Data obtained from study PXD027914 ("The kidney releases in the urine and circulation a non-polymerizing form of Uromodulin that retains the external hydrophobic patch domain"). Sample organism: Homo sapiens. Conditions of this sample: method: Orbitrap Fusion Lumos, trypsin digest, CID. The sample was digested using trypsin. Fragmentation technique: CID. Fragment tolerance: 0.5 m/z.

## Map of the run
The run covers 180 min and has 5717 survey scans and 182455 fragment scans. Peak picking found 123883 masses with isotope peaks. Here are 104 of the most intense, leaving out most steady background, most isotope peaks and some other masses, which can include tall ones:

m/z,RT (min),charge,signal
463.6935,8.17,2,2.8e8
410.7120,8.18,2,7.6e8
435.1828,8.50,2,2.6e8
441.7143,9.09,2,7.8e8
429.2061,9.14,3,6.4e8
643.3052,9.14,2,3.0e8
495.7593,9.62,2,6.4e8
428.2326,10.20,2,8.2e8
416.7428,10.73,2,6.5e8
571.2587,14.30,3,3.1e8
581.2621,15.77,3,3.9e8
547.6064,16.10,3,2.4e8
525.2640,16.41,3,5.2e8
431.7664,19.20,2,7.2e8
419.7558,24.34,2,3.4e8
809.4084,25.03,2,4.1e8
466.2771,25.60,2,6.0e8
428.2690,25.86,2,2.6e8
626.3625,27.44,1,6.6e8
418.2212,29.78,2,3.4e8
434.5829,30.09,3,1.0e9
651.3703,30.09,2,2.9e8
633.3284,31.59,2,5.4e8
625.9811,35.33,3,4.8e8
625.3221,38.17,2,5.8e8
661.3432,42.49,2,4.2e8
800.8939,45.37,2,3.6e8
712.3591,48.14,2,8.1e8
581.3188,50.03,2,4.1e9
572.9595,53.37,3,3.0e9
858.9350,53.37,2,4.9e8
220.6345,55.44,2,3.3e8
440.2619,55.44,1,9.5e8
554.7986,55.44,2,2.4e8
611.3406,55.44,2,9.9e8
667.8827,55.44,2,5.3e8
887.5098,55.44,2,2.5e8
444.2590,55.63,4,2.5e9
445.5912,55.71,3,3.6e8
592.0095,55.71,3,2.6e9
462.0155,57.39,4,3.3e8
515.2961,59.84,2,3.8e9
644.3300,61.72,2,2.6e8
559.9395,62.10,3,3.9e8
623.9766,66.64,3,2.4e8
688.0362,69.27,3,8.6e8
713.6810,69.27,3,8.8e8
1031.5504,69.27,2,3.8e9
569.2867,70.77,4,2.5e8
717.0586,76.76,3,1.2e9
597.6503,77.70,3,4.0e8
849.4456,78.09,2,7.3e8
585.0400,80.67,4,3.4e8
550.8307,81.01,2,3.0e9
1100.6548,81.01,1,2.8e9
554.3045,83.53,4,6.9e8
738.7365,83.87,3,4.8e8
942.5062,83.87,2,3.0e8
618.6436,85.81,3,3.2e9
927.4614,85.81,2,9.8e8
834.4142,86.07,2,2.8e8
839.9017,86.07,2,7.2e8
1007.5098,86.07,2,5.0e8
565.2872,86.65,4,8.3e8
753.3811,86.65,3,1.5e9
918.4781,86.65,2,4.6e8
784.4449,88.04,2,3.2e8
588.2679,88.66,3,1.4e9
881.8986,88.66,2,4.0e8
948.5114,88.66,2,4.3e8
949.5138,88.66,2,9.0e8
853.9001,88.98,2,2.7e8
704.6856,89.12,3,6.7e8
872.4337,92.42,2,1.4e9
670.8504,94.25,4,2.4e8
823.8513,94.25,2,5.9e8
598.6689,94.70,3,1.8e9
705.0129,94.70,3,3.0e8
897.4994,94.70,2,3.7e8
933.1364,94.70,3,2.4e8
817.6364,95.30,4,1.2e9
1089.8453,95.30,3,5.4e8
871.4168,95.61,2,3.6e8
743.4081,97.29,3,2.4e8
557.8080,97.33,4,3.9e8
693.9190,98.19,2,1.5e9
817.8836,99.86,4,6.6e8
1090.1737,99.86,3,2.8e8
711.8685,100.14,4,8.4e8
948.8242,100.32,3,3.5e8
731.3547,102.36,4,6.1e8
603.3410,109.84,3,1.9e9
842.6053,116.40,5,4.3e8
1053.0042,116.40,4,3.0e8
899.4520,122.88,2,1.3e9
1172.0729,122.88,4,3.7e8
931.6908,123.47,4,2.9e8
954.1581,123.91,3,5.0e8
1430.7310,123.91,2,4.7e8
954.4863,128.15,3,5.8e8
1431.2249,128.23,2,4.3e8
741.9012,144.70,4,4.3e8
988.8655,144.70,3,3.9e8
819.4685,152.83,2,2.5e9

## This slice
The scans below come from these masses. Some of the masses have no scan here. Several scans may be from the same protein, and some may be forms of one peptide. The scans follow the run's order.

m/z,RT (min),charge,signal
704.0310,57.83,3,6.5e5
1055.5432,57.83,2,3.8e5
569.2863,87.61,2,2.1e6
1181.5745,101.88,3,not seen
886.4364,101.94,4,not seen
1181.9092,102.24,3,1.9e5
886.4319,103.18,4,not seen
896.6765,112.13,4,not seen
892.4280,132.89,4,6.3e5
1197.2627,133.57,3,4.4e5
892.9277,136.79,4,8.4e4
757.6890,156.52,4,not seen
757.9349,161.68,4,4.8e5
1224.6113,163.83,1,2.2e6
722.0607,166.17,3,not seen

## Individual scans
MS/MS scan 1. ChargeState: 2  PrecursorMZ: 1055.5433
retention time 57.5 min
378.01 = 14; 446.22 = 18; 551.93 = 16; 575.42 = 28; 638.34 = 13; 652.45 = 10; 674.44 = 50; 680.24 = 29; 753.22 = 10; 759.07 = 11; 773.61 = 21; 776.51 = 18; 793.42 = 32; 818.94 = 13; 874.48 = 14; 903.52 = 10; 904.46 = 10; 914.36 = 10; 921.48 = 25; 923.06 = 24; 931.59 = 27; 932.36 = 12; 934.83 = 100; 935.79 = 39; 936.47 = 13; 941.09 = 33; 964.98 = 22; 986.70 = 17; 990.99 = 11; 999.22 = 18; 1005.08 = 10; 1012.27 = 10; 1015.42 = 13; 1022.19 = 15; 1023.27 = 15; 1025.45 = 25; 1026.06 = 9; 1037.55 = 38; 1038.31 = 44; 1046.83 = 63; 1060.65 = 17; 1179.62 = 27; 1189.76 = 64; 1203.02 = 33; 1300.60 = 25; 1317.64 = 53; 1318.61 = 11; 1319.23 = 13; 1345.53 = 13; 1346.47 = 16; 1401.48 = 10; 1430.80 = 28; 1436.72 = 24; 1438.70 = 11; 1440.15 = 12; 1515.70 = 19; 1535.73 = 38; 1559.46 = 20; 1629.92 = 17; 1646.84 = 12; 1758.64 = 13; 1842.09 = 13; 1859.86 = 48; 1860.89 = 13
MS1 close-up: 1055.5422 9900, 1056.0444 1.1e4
Possible identities:
* LHTEAQIQEEGTVVELTGR	99%
Source protein: Alpha-2-macroglobulin (A2M, P01023)
Fragment annotation: {"y4": 446.22, "y5": 575.42, "a6": 652.45, "y6": 674.44, "b6": 680.24, "y7": 773.61, "b7-17": 776.51, "b7": 793.42, "y8": 874.48, "b8-18": 903.52, "b8": 921.48, "y9": 931.59, "y18^2": 999.22, "parent-18^2": 1046.83, "y10": 1060.65, "b10": 1179.62, "y11": 1189.76, "y12": 1317.64, "y12 isotope": 1318.61, "y13": 1430.80, "b13": 1436.72, "b14": 1535.73, "y15": 1629.92, "b15-18": 1646.84, "y17": 1859.86, "y17 isotope": 1860.89}

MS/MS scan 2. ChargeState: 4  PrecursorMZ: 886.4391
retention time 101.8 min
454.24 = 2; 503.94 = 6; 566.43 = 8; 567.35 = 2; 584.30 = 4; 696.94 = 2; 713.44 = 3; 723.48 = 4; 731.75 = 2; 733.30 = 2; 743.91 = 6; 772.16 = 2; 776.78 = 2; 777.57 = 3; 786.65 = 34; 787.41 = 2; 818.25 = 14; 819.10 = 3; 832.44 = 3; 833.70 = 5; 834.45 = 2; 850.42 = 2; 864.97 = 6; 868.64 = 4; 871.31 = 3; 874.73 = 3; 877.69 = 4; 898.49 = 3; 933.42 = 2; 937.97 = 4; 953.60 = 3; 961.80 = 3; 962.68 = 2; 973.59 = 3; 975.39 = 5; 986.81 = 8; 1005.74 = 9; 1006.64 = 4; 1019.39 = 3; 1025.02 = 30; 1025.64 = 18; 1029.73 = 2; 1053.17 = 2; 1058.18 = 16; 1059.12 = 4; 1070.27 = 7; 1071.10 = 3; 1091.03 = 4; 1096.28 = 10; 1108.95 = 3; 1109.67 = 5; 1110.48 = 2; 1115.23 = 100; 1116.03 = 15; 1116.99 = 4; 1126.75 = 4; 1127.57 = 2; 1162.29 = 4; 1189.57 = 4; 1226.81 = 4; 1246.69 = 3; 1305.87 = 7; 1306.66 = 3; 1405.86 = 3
Possible identities:
* SLGN(+0.98)VNFTVSAEALESQELC(+57.02)GTEVPSVPEHGRK	40%
* SLGNVN(+0.98)FTVSAEALESQELC(+57.02)GTEVPSVPEHGRK	30%
* SLGNVNFTVSAEALESQELC(+57.02)GTEVPSVPEHGRK as its M+1 isotope	25%
Source protein: Alpha-2-macroglobulin (A2M, P01023)
Fragment annotation (first sequence): {"b5-18": 454.24, "y6": 723.48, "b7": 733.30, "y22^3": 818.25, "b8": 834.45, "b9": 933.42, "y18^2": 1005.74, "y30^3 or b21-17^2": 1096.28, "y31^3": 1115.23, "y20^2": 1126.75, "y21^2": 1162.29, "y22^2": 1226.81, "y24^2": 1305.87, "y26^2": 1405.86}

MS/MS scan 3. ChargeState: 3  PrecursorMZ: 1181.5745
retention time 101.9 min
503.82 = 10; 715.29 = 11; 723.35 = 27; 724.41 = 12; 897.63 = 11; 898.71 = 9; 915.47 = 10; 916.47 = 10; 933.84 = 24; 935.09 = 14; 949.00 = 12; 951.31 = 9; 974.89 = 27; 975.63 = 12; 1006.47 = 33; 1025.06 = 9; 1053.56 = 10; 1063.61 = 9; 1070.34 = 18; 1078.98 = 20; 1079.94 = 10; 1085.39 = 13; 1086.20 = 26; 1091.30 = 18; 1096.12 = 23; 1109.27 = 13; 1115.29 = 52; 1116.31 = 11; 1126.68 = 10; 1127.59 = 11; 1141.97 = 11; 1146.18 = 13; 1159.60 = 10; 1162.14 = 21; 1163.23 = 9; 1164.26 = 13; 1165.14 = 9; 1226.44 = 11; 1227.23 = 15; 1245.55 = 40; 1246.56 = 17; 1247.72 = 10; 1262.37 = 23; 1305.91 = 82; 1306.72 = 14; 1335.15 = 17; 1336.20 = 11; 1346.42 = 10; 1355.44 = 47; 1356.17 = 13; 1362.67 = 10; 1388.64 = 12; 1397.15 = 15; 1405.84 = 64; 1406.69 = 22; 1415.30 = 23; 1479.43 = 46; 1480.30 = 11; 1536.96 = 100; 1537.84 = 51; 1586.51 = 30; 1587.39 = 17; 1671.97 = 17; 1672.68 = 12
Possible identities:
* SLGNVN(+0.98)FTVSAEALESQELC(+57.02)GTEVPSVPEHGRK	85%
Source protein: Alpha-2-macroglobulin (A2M, P01023)
Fragment annotation: {"y9^2": 503.82, "b7-18": 715.29, "y6": 723.35, "y6 isotope": 724.41, "b9-18": 915.47, "b9-17": 916.47, "y9": 1006.47, "y28^3": 1025.06, "y19^2": 1070.34, "b11": 1091.30, "y31^3": 1115.29, "y20^2": 1126.68, "b22-18^2": 1146.18, "y21^2": 1162.14, "y22^2": 1226.44, "y23^2": 1262.37, "y24^2": 1305.91, "y25^2": 1355.44, "y26^2": 1405.84, "y27^2": 1479.43, "y28^2": 1536.96, "y29^2": 1586.51, "y31^2": 1671.97}

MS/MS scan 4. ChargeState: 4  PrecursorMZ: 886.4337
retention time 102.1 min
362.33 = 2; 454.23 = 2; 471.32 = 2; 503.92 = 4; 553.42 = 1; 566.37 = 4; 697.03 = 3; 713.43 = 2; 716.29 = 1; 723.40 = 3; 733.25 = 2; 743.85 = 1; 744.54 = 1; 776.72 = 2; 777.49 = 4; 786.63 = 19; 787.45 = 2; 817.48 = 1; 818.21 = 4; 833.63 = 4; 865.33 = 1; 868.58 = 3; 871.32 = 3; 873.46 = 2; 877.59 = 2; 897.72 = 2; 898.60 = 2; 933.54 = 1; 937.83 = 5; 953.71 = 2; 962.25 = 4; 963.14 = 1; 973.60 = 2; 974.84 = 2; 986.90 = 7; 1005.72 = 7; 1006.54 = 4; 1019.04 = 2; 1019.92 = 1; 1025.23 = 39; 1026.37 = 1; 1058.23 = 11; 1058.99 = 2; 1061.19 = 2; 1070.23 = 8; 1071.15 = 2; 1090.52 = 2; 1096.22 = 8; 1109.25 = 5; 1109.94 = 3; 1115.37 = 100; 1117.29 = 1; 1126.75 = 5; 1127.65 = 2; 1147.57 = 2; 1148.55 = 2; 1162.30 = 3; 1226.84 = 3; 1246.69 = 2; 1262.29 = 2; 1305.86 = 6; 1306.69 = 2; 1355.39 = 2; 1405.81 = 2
Same neutral mass as scan 3, at another charge and at about the same time. Shared peaks include scan 3's y6, y9^2, y19^2, y20^2, y21^2, y22^2, y24^2 and y28^3.
Possible identities:
* SLGNVN(+0.98)FTVSAEALESQELC(+57.02)GTEVPSVPEHGRK	65%
* SLGN(+0.98)VNFTVSAEALESQELC(+57.02)GTEVPSVPEHGRK	25%
Source protein: Alpha-2-macroglobulin (A2M, P01023)
Fragment annotation (first sequence): {"y9^2": 503.92, "y13^2": 697.03, "y6": 723.40, "y22^3": 818.21, "y15^2": 833.63, "y17^2": 962.25, "y18^2": 1005.72, "y28^3": 1025.23, "y29^3": 1058.23, "y19^2": 1070.23, "y20^2": 1126.75, "y21^2": 1162.30, "y22^2": 1226.84, "y24^2": 1305.86}

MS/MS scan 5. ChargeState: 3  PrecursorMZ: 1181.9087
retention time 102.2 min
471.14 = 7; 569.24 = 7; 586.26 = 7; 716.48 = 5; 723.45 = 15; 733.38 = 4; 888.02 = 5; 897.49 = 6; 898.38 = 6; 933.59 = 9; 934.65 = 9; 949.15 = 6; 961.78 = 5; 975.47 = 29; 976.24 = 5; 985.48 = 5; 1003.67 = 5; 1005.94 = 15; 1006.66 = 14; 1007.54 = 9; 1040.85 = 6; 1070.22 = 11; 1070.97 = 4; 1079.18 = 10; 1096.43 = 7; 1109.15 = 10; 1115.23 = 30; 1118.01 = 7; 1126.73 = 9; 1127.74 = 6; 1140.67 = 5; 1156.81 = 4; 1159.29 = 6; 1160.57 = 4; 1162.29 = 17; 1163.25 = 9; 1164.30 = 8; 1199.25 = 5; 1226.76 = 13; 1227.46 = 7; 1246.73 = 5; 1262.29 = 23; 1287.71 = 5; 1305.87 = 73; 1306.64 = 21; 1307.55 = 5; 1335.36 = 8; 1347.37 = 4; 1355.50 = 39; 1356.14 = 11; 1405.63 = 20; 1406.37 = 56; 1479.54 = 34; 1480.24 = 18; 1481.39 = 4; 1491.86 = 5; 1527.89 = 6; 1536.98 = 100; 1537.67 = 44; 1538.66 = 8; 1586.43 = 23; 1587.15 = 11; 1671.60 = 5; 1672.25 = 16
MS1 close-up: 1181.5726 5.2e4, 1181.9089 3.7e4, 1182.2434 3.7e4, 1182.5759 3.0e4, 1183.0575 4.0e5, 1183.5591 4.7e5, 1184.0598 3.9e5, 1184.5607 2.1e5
Possible identities:
* SLGNVN(+0.98)FTVSAEALESQELC(+57.02)GTEVPSVPEHGRK as its M+1 isotope	80%
* SLGN(+0.98)VNFTVSAEALESQ(+0.98)ELC(+57.02)GTEVPSVPEHGRK	5%
Source protein: Alpha-2-macroglobulin (A2M, P01023)
Fragment annotation (first sequence): {"b5": 471.14, "b6-17": 569.24, "b6": 586.26, "y6": 723.45, "b7": 733.38, "b9": 933.59, "y18^2": 1005.94, "y9": 1006.66, "y9 isotope": 1007.54, "y19^2": 1070.22, "y31^3": 1115.23, "y20^2": 1126.73, "y21^2": 1162.29, "y22^2": 1226.76, "y23^2": 1262.29, "y24^2": 1305.87, "y25^2": 1355.50, "y26^2": 1405.63, "y27^2": 1479.54, "y28-18^2": 1527.89, "y28^2": 1536.98, "y29^2": 1586.43, "y31^2": 1672.25}

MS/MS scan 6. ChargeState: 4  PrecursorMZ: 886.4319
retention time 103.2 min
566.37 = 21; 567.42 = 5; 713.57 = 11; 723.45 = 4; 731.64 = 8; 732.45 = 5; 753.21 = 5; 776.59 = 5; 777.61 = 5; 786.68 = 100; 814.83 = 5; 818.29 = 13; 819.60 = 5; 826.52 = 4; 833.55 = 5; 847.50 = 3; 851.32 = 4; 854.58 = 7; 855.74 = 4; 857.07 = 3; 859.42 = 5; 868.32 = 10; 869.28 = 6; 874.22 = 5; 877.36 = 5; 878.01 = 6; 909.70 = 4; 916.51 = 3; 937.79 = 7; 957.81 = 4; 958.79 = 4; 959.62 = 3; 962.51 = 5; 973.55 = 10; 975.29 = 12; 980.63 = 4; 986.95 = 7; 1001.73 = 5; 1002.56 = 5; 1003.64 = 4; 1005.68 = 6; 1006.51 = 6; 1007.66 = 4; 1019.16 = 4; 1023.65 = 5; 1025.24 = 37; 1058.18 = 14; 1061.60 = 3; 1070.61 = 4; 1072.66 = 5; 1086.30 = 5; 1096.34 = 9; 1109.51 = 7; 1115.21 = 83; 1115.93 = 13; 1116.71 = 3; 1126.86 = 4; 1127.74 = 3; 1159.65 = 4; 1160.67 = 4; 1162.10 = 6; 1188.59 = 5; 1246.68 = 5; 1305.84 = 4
Possible identities:
* SLGNVNFTVSAEALESQ(+0.98)ELC(+57.02)GTEVPSVPEHGRK	45%
* SLGNVNFTVSAEALESQELC(+57.02)GTEVPSVPEHGRK as its M+1 isotope	20%
* SLGN(+0.98)VNFTVSAEALESQELC(+57.02)GTEVPSVPEHGRK	10%
* SLGNVN(+0.98)FTVSAEALESQELC(+57.02)GTEVPSVPEHGRK	10%
Source protein: Alpha-2-macroglobulin (A2M, P01023)
Fragment annotation (first sequence): {"y6": 723.45, "y17^2": 962.51, "y28^3": 1025.24, "y29^3": 1058.18, "y19^2": 1070.61, "y30^3 or b21-17^2": 1096.34, "y31^3": 1115.21}

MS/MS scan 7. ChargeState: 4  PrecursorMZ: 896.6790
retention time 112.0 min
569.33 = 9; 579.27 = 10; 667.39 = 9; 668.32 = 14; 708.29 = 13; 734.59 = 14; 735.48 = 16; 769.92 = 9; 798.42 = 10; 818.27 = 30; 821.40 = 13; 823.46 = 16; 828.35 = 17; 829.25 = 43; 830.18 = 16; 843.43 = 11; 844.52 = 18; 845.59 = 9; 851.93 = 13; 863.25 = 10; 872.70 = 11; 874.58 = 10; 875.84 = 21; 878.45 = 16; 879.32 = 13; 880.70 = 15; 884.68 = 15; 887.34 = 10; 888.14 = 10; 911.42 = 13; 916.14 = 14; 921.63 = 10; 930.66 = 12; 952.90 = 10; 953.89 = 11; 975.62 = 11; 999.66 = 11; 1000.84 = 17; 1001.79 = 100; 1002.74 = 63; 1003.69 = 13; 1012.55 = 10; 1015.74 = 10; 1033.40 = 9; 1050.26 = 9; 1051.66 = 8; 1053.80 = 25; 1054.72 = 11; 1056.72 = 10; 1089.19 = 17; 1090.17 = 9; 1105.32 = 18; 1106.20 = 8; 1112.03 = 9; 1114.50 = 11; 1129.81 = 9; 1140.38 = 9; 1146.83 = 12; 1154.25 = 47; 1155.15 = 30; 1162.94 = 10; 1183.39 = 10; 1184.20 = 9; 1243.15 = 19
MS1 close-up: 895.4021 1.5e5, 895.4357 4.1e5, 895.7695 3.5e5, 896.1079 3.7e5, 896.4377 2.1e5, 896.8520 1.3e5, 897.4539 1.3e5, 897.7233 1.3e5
Possible identities:
* HNVYINGITYTPVSSTNEKDMYSFLEDM(+15.99)GLK as its M+1 isotope	80%
* HNVYINGITYTPVSSTN(+0.98)EKDMYSFLEDM(+15.99)GLK	5%
Source protein: Alpha-2-macroglobulin (A2M, P01023)
Fragment annotation (first sequence): {"y5": 579.27, "y6": 708.29, "b7": 798.42, "y7": 821.40, "b16^2": 874.58, "b8": 911.42, "b9 or y17^2": 1012.55, "y20^2": 1154.25, "b21^2": 1183.39}

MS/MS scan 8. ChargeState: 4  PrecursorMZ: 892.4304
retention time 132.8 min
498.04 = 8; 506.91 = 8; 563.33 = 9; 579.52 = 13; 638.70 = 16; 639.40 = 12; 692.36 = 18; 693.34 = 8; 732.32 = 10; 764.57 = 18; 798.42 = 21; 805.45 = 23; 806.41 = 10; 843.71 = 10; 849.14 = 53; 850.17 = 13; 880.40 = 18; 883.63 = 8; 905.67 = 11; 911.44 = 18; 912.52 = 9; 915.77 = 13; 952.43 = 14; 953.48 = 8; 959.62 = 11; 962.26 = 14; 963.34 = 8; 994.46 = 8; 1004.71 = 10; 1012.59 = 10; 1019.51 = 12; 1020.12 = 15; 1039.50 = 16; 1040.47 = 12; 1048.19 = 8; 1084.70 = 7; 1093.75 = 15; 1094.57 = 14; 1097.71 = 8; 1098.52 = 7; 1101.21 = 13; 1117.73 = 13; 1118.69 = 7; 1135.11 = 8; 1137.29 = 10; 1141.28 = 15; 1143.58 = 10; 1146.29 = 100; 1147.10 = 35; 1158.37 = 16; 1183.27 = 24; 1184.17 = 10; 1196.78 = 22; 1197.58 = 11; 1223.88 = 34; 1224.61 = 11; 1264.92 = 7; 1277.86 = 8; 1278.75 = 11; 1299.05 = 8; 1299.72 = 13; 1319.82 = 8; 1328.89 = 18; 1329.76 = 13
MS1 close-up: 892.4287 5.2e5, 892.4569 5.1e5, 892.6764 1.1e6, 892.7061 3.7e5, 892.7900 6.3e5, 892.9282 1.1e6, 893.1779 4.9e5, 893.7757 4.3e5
Possible identities:
* HNVYINGITYTPVSSTNEKDMYSFLEDMGLK	99%
Source protein: Alpha-2-macroglobulin (A2M, P01023)
Fragment annotation: {"b9^2": 506.91, "y5": 563.33, "y6": 692.36, "y6 isotope": 693.34, "b7": 798.42, "y7": 805.45, "y7 isotope": 806.41, "b8": 911.44, "b8 isotope": 912.52, "y8": 952.43, "y8 isotope": 953.48, "y17^2": 1004.71, "b9": 1012.59, "y9": 1039.50, "y9 isotope": 1040.47, "y18^2": 1048.19, "y19^2": 1097.71, "b20^2": 1117.73, "y20^2": 1146.29, "b21^2": 1183.27, "y21^2": 1196.78, "b22^2": 1264.92, "b23-18^2": 1299.05, "y23-18^2": 1319.82, "y23^2": 1328.89}

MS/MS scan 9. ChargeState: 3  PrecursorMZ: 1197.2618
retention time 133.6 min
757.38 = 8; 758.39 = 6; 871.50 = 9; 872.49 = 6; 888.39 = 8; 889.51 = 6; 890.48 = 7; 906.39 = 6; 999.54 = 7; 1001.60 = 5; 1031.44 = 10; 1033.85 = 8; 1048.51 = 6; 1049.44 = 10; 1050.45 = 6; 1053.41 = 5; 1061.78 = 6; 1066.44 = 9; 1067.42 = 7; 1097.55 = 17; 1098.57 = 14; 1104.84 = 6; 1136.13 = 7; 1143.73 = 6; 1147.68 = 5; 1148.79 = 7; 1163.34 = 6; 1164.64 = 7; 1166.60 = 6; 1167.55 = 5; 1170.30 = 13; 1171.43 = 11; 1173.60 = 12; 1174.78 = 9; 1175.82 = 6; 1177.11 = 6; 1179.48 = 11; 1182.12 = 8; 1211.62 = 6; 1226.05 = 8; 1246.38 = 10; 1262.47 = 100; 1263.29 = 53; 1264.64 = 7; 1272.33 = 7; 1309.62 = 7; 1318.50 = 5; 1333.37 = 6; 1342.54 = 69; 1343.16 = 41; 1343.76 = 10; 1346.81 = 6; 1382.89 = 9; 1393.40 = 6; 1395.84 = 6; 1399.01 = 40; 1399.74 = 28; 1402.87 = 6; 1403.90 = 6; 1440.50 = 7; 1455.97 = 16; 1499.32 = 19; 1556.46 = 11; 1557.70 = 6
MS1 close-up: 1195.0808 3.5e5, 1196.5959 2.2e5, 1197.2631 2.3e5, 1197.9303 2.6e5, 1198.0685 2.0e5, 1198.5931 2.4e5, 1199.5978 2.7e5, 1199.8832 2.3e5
Possible identities:
* ETTFNSLLC(+57.02)PSGGEVSEELSLKLPPN(+0.98)VVEESAR	80%
Source protein: Alpha-2-macroglobulin (A2M, P01023), if the peptide is right
Fragment annotation: {"b8": 906.39, "y18^2": 999.54, "y9": 1001.60, "b9-18": 1048.51, "b9-17 or y19^2": 1049.44, "b9": 1066.44, "b9 isotope": 1067.42, "y11": 1211.62, "b23^2": 1246.38, "y24^2": 1262.47, "y25^2": 1342.54, "y26^2": 1399.01, "y27^2": 1455.97, "y28^2": 1499.32, "y29^2": 1556.46}

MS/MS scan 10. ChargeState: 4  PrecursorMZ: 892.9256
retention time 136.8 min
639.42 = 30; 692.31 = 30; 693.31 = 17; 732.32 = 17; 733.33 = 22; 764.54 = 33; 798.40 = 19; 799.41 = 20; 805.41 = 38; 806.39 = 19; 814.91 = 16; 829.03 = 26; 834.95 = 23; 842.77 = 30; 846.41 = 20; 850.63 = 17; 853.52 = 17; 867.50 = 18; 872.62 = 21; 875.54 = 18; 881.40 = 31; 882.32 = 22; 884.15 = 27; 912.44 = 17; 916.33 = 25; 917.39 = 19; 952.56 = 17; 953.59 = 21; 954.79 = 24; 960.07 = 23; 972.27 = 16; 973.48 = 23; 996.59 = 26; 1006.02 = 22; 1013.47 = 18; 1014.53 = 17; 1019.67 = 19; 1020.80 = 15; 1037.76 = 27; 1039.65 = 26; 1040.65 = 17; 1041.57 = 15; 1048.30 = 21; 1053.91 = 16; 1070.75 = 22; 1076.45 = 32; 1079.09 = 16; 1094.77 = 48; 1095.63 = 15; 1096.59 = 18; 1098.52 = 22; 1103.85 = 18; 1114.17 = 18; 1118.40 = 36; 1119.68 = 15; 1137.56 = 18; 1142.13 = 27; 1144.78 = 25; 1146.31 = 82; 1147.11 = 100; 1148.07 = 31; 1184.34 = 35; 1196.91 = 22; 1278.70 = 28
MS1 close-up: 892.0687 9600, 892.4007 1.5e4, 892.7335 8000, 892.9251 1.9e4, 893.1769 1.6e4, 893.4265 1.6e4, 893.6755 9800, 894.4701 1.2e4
Possible identities:
* HNVYIN(+0.98)GITYTPVSSTNEKDMYSFLEDMGLK as its M+1 isotope	40%
* HNVYIN(+0.98)GITYTPVSSTN(+0.98)EKDMYSFLEDMGLK	35%
* HN(+0.98)VYINGITYTPVSSTN(+0.98)EKDMYSFLEDMGLK	10%
Source protein: Alpha-2-macroglobulin (A2M, P01023), if the peptide is right
Fragment annotation (first sequence): {"b11^2": 639.42, "y6": 692.31, "y6 isotope": 693.31, "y20^3": 764.54, "b7": 799.41, "y7": 805.41, "y7 isotope": 806.39, "b8": 912.44, "y8": 952.56, "b9": 1013.47, "y9": 1039.65, "y9 isotope": 1040.65, "y18^2": 1048.30, "b20^2": 1118.40, "y20^2": 1146.31}

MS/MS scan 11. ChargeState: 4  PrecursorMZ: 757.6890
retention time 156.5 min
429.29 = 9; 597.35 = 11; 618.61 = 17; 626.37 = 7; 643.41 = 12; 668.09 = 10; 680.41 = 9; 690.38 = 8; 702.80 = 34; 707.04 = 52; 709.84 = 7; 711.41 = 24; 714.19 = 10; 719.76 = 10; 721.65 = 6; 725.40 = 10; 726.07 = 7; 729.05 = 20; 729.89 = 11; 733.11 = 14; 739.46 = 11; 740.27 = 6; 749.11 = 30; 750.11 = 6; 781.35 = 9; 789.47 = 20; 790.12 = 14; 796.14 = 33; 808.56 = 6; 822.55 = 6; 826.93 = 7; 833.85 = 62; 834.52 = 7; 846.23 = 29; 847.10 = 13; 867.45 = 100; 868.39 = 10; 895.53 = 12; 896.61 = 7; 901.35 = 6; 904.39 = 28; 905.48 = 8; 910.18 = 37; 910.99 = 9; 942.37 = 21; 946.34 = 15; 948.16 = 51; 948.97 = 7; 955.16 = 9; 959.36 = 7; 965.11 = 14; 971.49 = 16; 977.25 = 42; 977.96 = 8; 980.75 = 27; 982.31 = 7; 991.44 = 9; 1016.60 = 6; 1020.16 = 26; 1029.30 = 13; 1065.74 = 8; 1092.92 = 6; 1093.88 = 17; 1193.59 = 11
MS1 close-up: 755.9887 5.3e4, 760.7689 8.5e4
Possible identities:
* VSNQTLSLFFTVLQDVPVRDLKPAIVK	99%
Source protein: Alpha-2-macroglobulin (A2M, P01023)
Fragment annotation: {"b4": 429.29, "y11^2": 618.61, "b6-17": 626.37, "b6": 643.41, "y12^2": 668.09, "y18^3": 680.41, "y13^2": 725.40, "y14^2": 789.47, "y21^3": 796.14, "y22^3": 833.85, "y15^2": 846.23, "y23^3": 867.45, "y16^2": 895.53, "y24^3": 910.18, "y17^2": 946.34, "y25^3": 948.16, "y26^3": 977.25, "y21^2": 1193.59}

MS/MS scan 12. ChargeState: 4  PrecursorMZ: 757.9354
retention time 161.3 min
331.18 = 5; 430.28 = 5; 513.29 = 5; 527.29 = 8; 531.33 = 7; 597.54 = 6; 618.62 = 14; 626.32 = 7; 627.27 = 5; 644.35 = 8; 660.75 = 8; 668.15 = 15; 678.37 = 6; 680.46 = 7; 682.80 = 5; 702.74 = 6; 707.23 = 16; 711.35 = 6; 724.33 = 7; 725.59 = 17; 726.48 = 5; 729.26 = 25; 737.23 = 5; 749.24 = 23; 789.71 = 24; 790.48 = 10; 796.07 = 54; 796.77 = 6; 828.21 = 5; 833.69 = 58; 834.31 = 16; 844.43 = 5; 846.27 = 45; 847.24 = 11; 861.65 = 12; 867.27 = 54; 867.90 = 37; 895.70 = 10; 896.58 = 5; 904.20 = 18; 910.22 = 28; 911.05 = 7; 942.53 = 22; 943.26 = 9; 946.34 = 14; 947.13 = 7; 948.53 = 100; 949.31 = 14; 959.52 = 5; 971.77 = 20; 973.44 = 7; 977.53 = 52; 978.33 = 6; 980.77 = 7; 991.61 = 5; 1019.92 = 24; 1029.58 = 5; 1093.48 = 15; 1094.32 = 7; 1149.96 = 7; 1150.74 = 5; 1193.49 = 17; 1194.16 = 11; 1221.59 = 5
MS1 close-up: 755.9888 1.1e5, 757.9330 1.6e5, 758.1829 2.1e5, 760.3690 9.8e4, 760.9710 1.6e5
Against scan 11, this peptide measures about 0.99 Da heavier. Recurring here: that scan's y15^2, y16^2, y21^2, y21^3, y22^3, y24^3, y25^3 and y26^3.
Possible identities:
* VSN(+0.98)QTLSLFFTVLQDVPVRDLKPAIVK	55%
* VSNQ(+0.98)TLSLFFTVLQDVPVRDLKPAIVK	40%
Source protein: Alpha-2-macroglobulin (A2M, P01023)
Fragment annotation (first sequence): {"b5-18": 513.29, "y5": 527.29, "b5": 531.33, "y11^2": 618.62, "b6-18": 626.32, "b6": 644.35, "y12^2": 668.15, "y13^2": 725.59, "y19^3": 729.26, "y14^2": 789.71, "y21^3": 796.07, "y22^3": 833.69, "b8": 844.43, "y15^2": 846.27, "b23^3 or y23^3": 867.27, "y16^2": 895.70, "y24^3": 910.22, "y17^2 or b17^2": 946.34, "y25^3": 948.53, "b9-18": 973.44, "y26^3": 977.53, "b9": 991.61, "y18^2": 1019.92, "y19^2": 1093.48, "y20^2": 1149.96, "y21^2": 1193.49, "b11-18": 1221.59}

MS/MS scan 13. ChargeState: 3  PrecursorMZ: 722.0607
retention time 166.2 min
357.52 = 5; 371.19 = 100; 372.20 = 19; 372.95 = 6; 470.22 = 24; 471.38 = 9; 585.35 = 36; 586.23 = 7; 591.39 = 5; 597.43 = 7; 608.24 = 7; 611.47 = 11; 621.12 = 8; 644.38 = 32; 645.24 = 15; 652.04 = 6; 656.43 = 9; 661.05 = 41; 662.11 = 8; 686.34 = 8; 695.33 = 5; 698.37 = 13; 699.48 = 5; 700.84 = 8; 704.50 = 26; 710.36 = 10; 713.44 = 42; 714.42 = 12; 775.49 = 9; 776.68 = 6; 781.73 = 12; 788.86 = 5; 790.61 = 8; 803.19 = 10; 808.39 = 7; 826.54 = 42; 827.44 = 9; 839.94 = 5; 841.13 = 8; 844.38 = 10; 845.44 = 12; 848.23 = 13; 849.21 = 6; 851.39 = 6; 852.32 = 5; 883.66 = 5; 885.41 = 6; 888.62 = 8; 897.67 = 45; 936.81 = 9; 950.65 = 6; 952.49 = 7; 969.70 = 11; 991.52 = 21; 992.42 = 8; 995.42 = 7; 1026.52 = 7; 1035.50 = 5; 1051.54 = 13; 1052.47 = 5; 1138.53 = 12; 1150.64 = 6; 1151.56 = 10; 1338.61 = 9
Possible identities:
* VSN(+0.98)QTLSLFFTVLQDVPVR	55%
* VSNQ(+0.98)TLSLFFTVLQDVPVR	40%
Source protein: Alpha-2-macroglobulin (A2M, P01023)
Fragment annotation (first sequence): {"y3": 371.19, "y3 isotope": 372.20, "y4": 470.22, "y4 isotope": 471.38, "y5": 585.35, "y5 isotope": 586.23, "b11-18^2": 611.47, "b6": 644.38, "b6 isotope": 645.24, "y11-18^2": 652.04, "y11^2": 661.05, "y6-18": 695.33, "y6": 713.44, "y6 isotope": 714.42, "b14^2": 790.61, "y7": 826.54, "b8": 844.38, "b15^2": 848.23, "b16-18^2": 888.62, "b16^2": 897.67, "b9": 991.52, "b9 isotope": 992.42, "y9": 1026.52, "b10": 1138.53, "b12": 1338.61}

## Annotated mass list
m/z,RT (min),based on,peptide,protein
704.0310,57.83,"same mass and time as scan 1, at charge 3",LHTEAQIQEEGTVVELTGR,A2M
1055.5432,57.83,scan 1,LHTEAQIQEEGTVVELTGR,A2M
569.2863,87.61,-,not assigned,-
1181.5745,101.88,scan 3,SLGNVN(+0.98)FTVSAEALESQELC(+57.02)GTEVPSVPEHGRK,A2M
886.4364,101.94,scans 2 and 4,SLGNVN(+0.98)FTVSAEALESQELC(+57.02)GTEVPSVPEHGRK (site uncertain),A2M
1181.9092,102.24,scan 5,SLGNVN(+0.98)FTVSAEALESQELC(+57.02)GTEVPSVPEHGRK as its M+1 isotope (modification uncertain),A2M
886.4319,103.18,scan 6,SLGNVNFTVSAEALESQ(+0.98)ELC(+57.02)GTEVPSVPEHGRK (modification uncertain),A2M
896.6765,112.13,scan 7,HNVYINGITYTPVSSTNEKDMYSFLEDM(+15.99)GLK as its M+1 isotope (uncertain),A2M
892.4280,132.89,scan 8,HNVYINGITYTPVSSTNEKDMYSFLEDMGLK,A2M
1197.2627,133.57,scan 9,ETTFNSLLC(+57.02)PSGGEVSEELSLKLPPN(+0.98)VVEESAR (uncertain),"A2M, if the peptide is right"
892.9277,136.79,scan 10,HNVYIN(+0.98)GITYTPVSSTNEKDMYSFLEDMGLK as its M+1 isotope (only a guess),"A2M, if the peptide is right"
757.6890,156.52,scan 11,VSNQTLSLFFTVLQDVPVRDLKPAIVK,A2M
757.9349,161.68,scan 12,VSN(+0.98)QTLSLFFTVLQDVPVRDLKPAIVK (site uncertain),A2M
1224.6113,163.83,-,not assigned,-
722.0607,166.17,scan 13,VSN(+0.98)QTLSLFFTVLQDVPVR (site uncertain),A2M

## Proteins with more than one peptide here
- Scans 1, 2, 3, 4, 5, 6, 7, 8, 11, 12 and 13: 5 peptides of Alpha-2-macroglobulin (A2M, P01023). These scans cover residues 320-338, 646-676, 864-896 and 1422-1448 of its 1474 residues. Scans 9 and 10 may belong here too.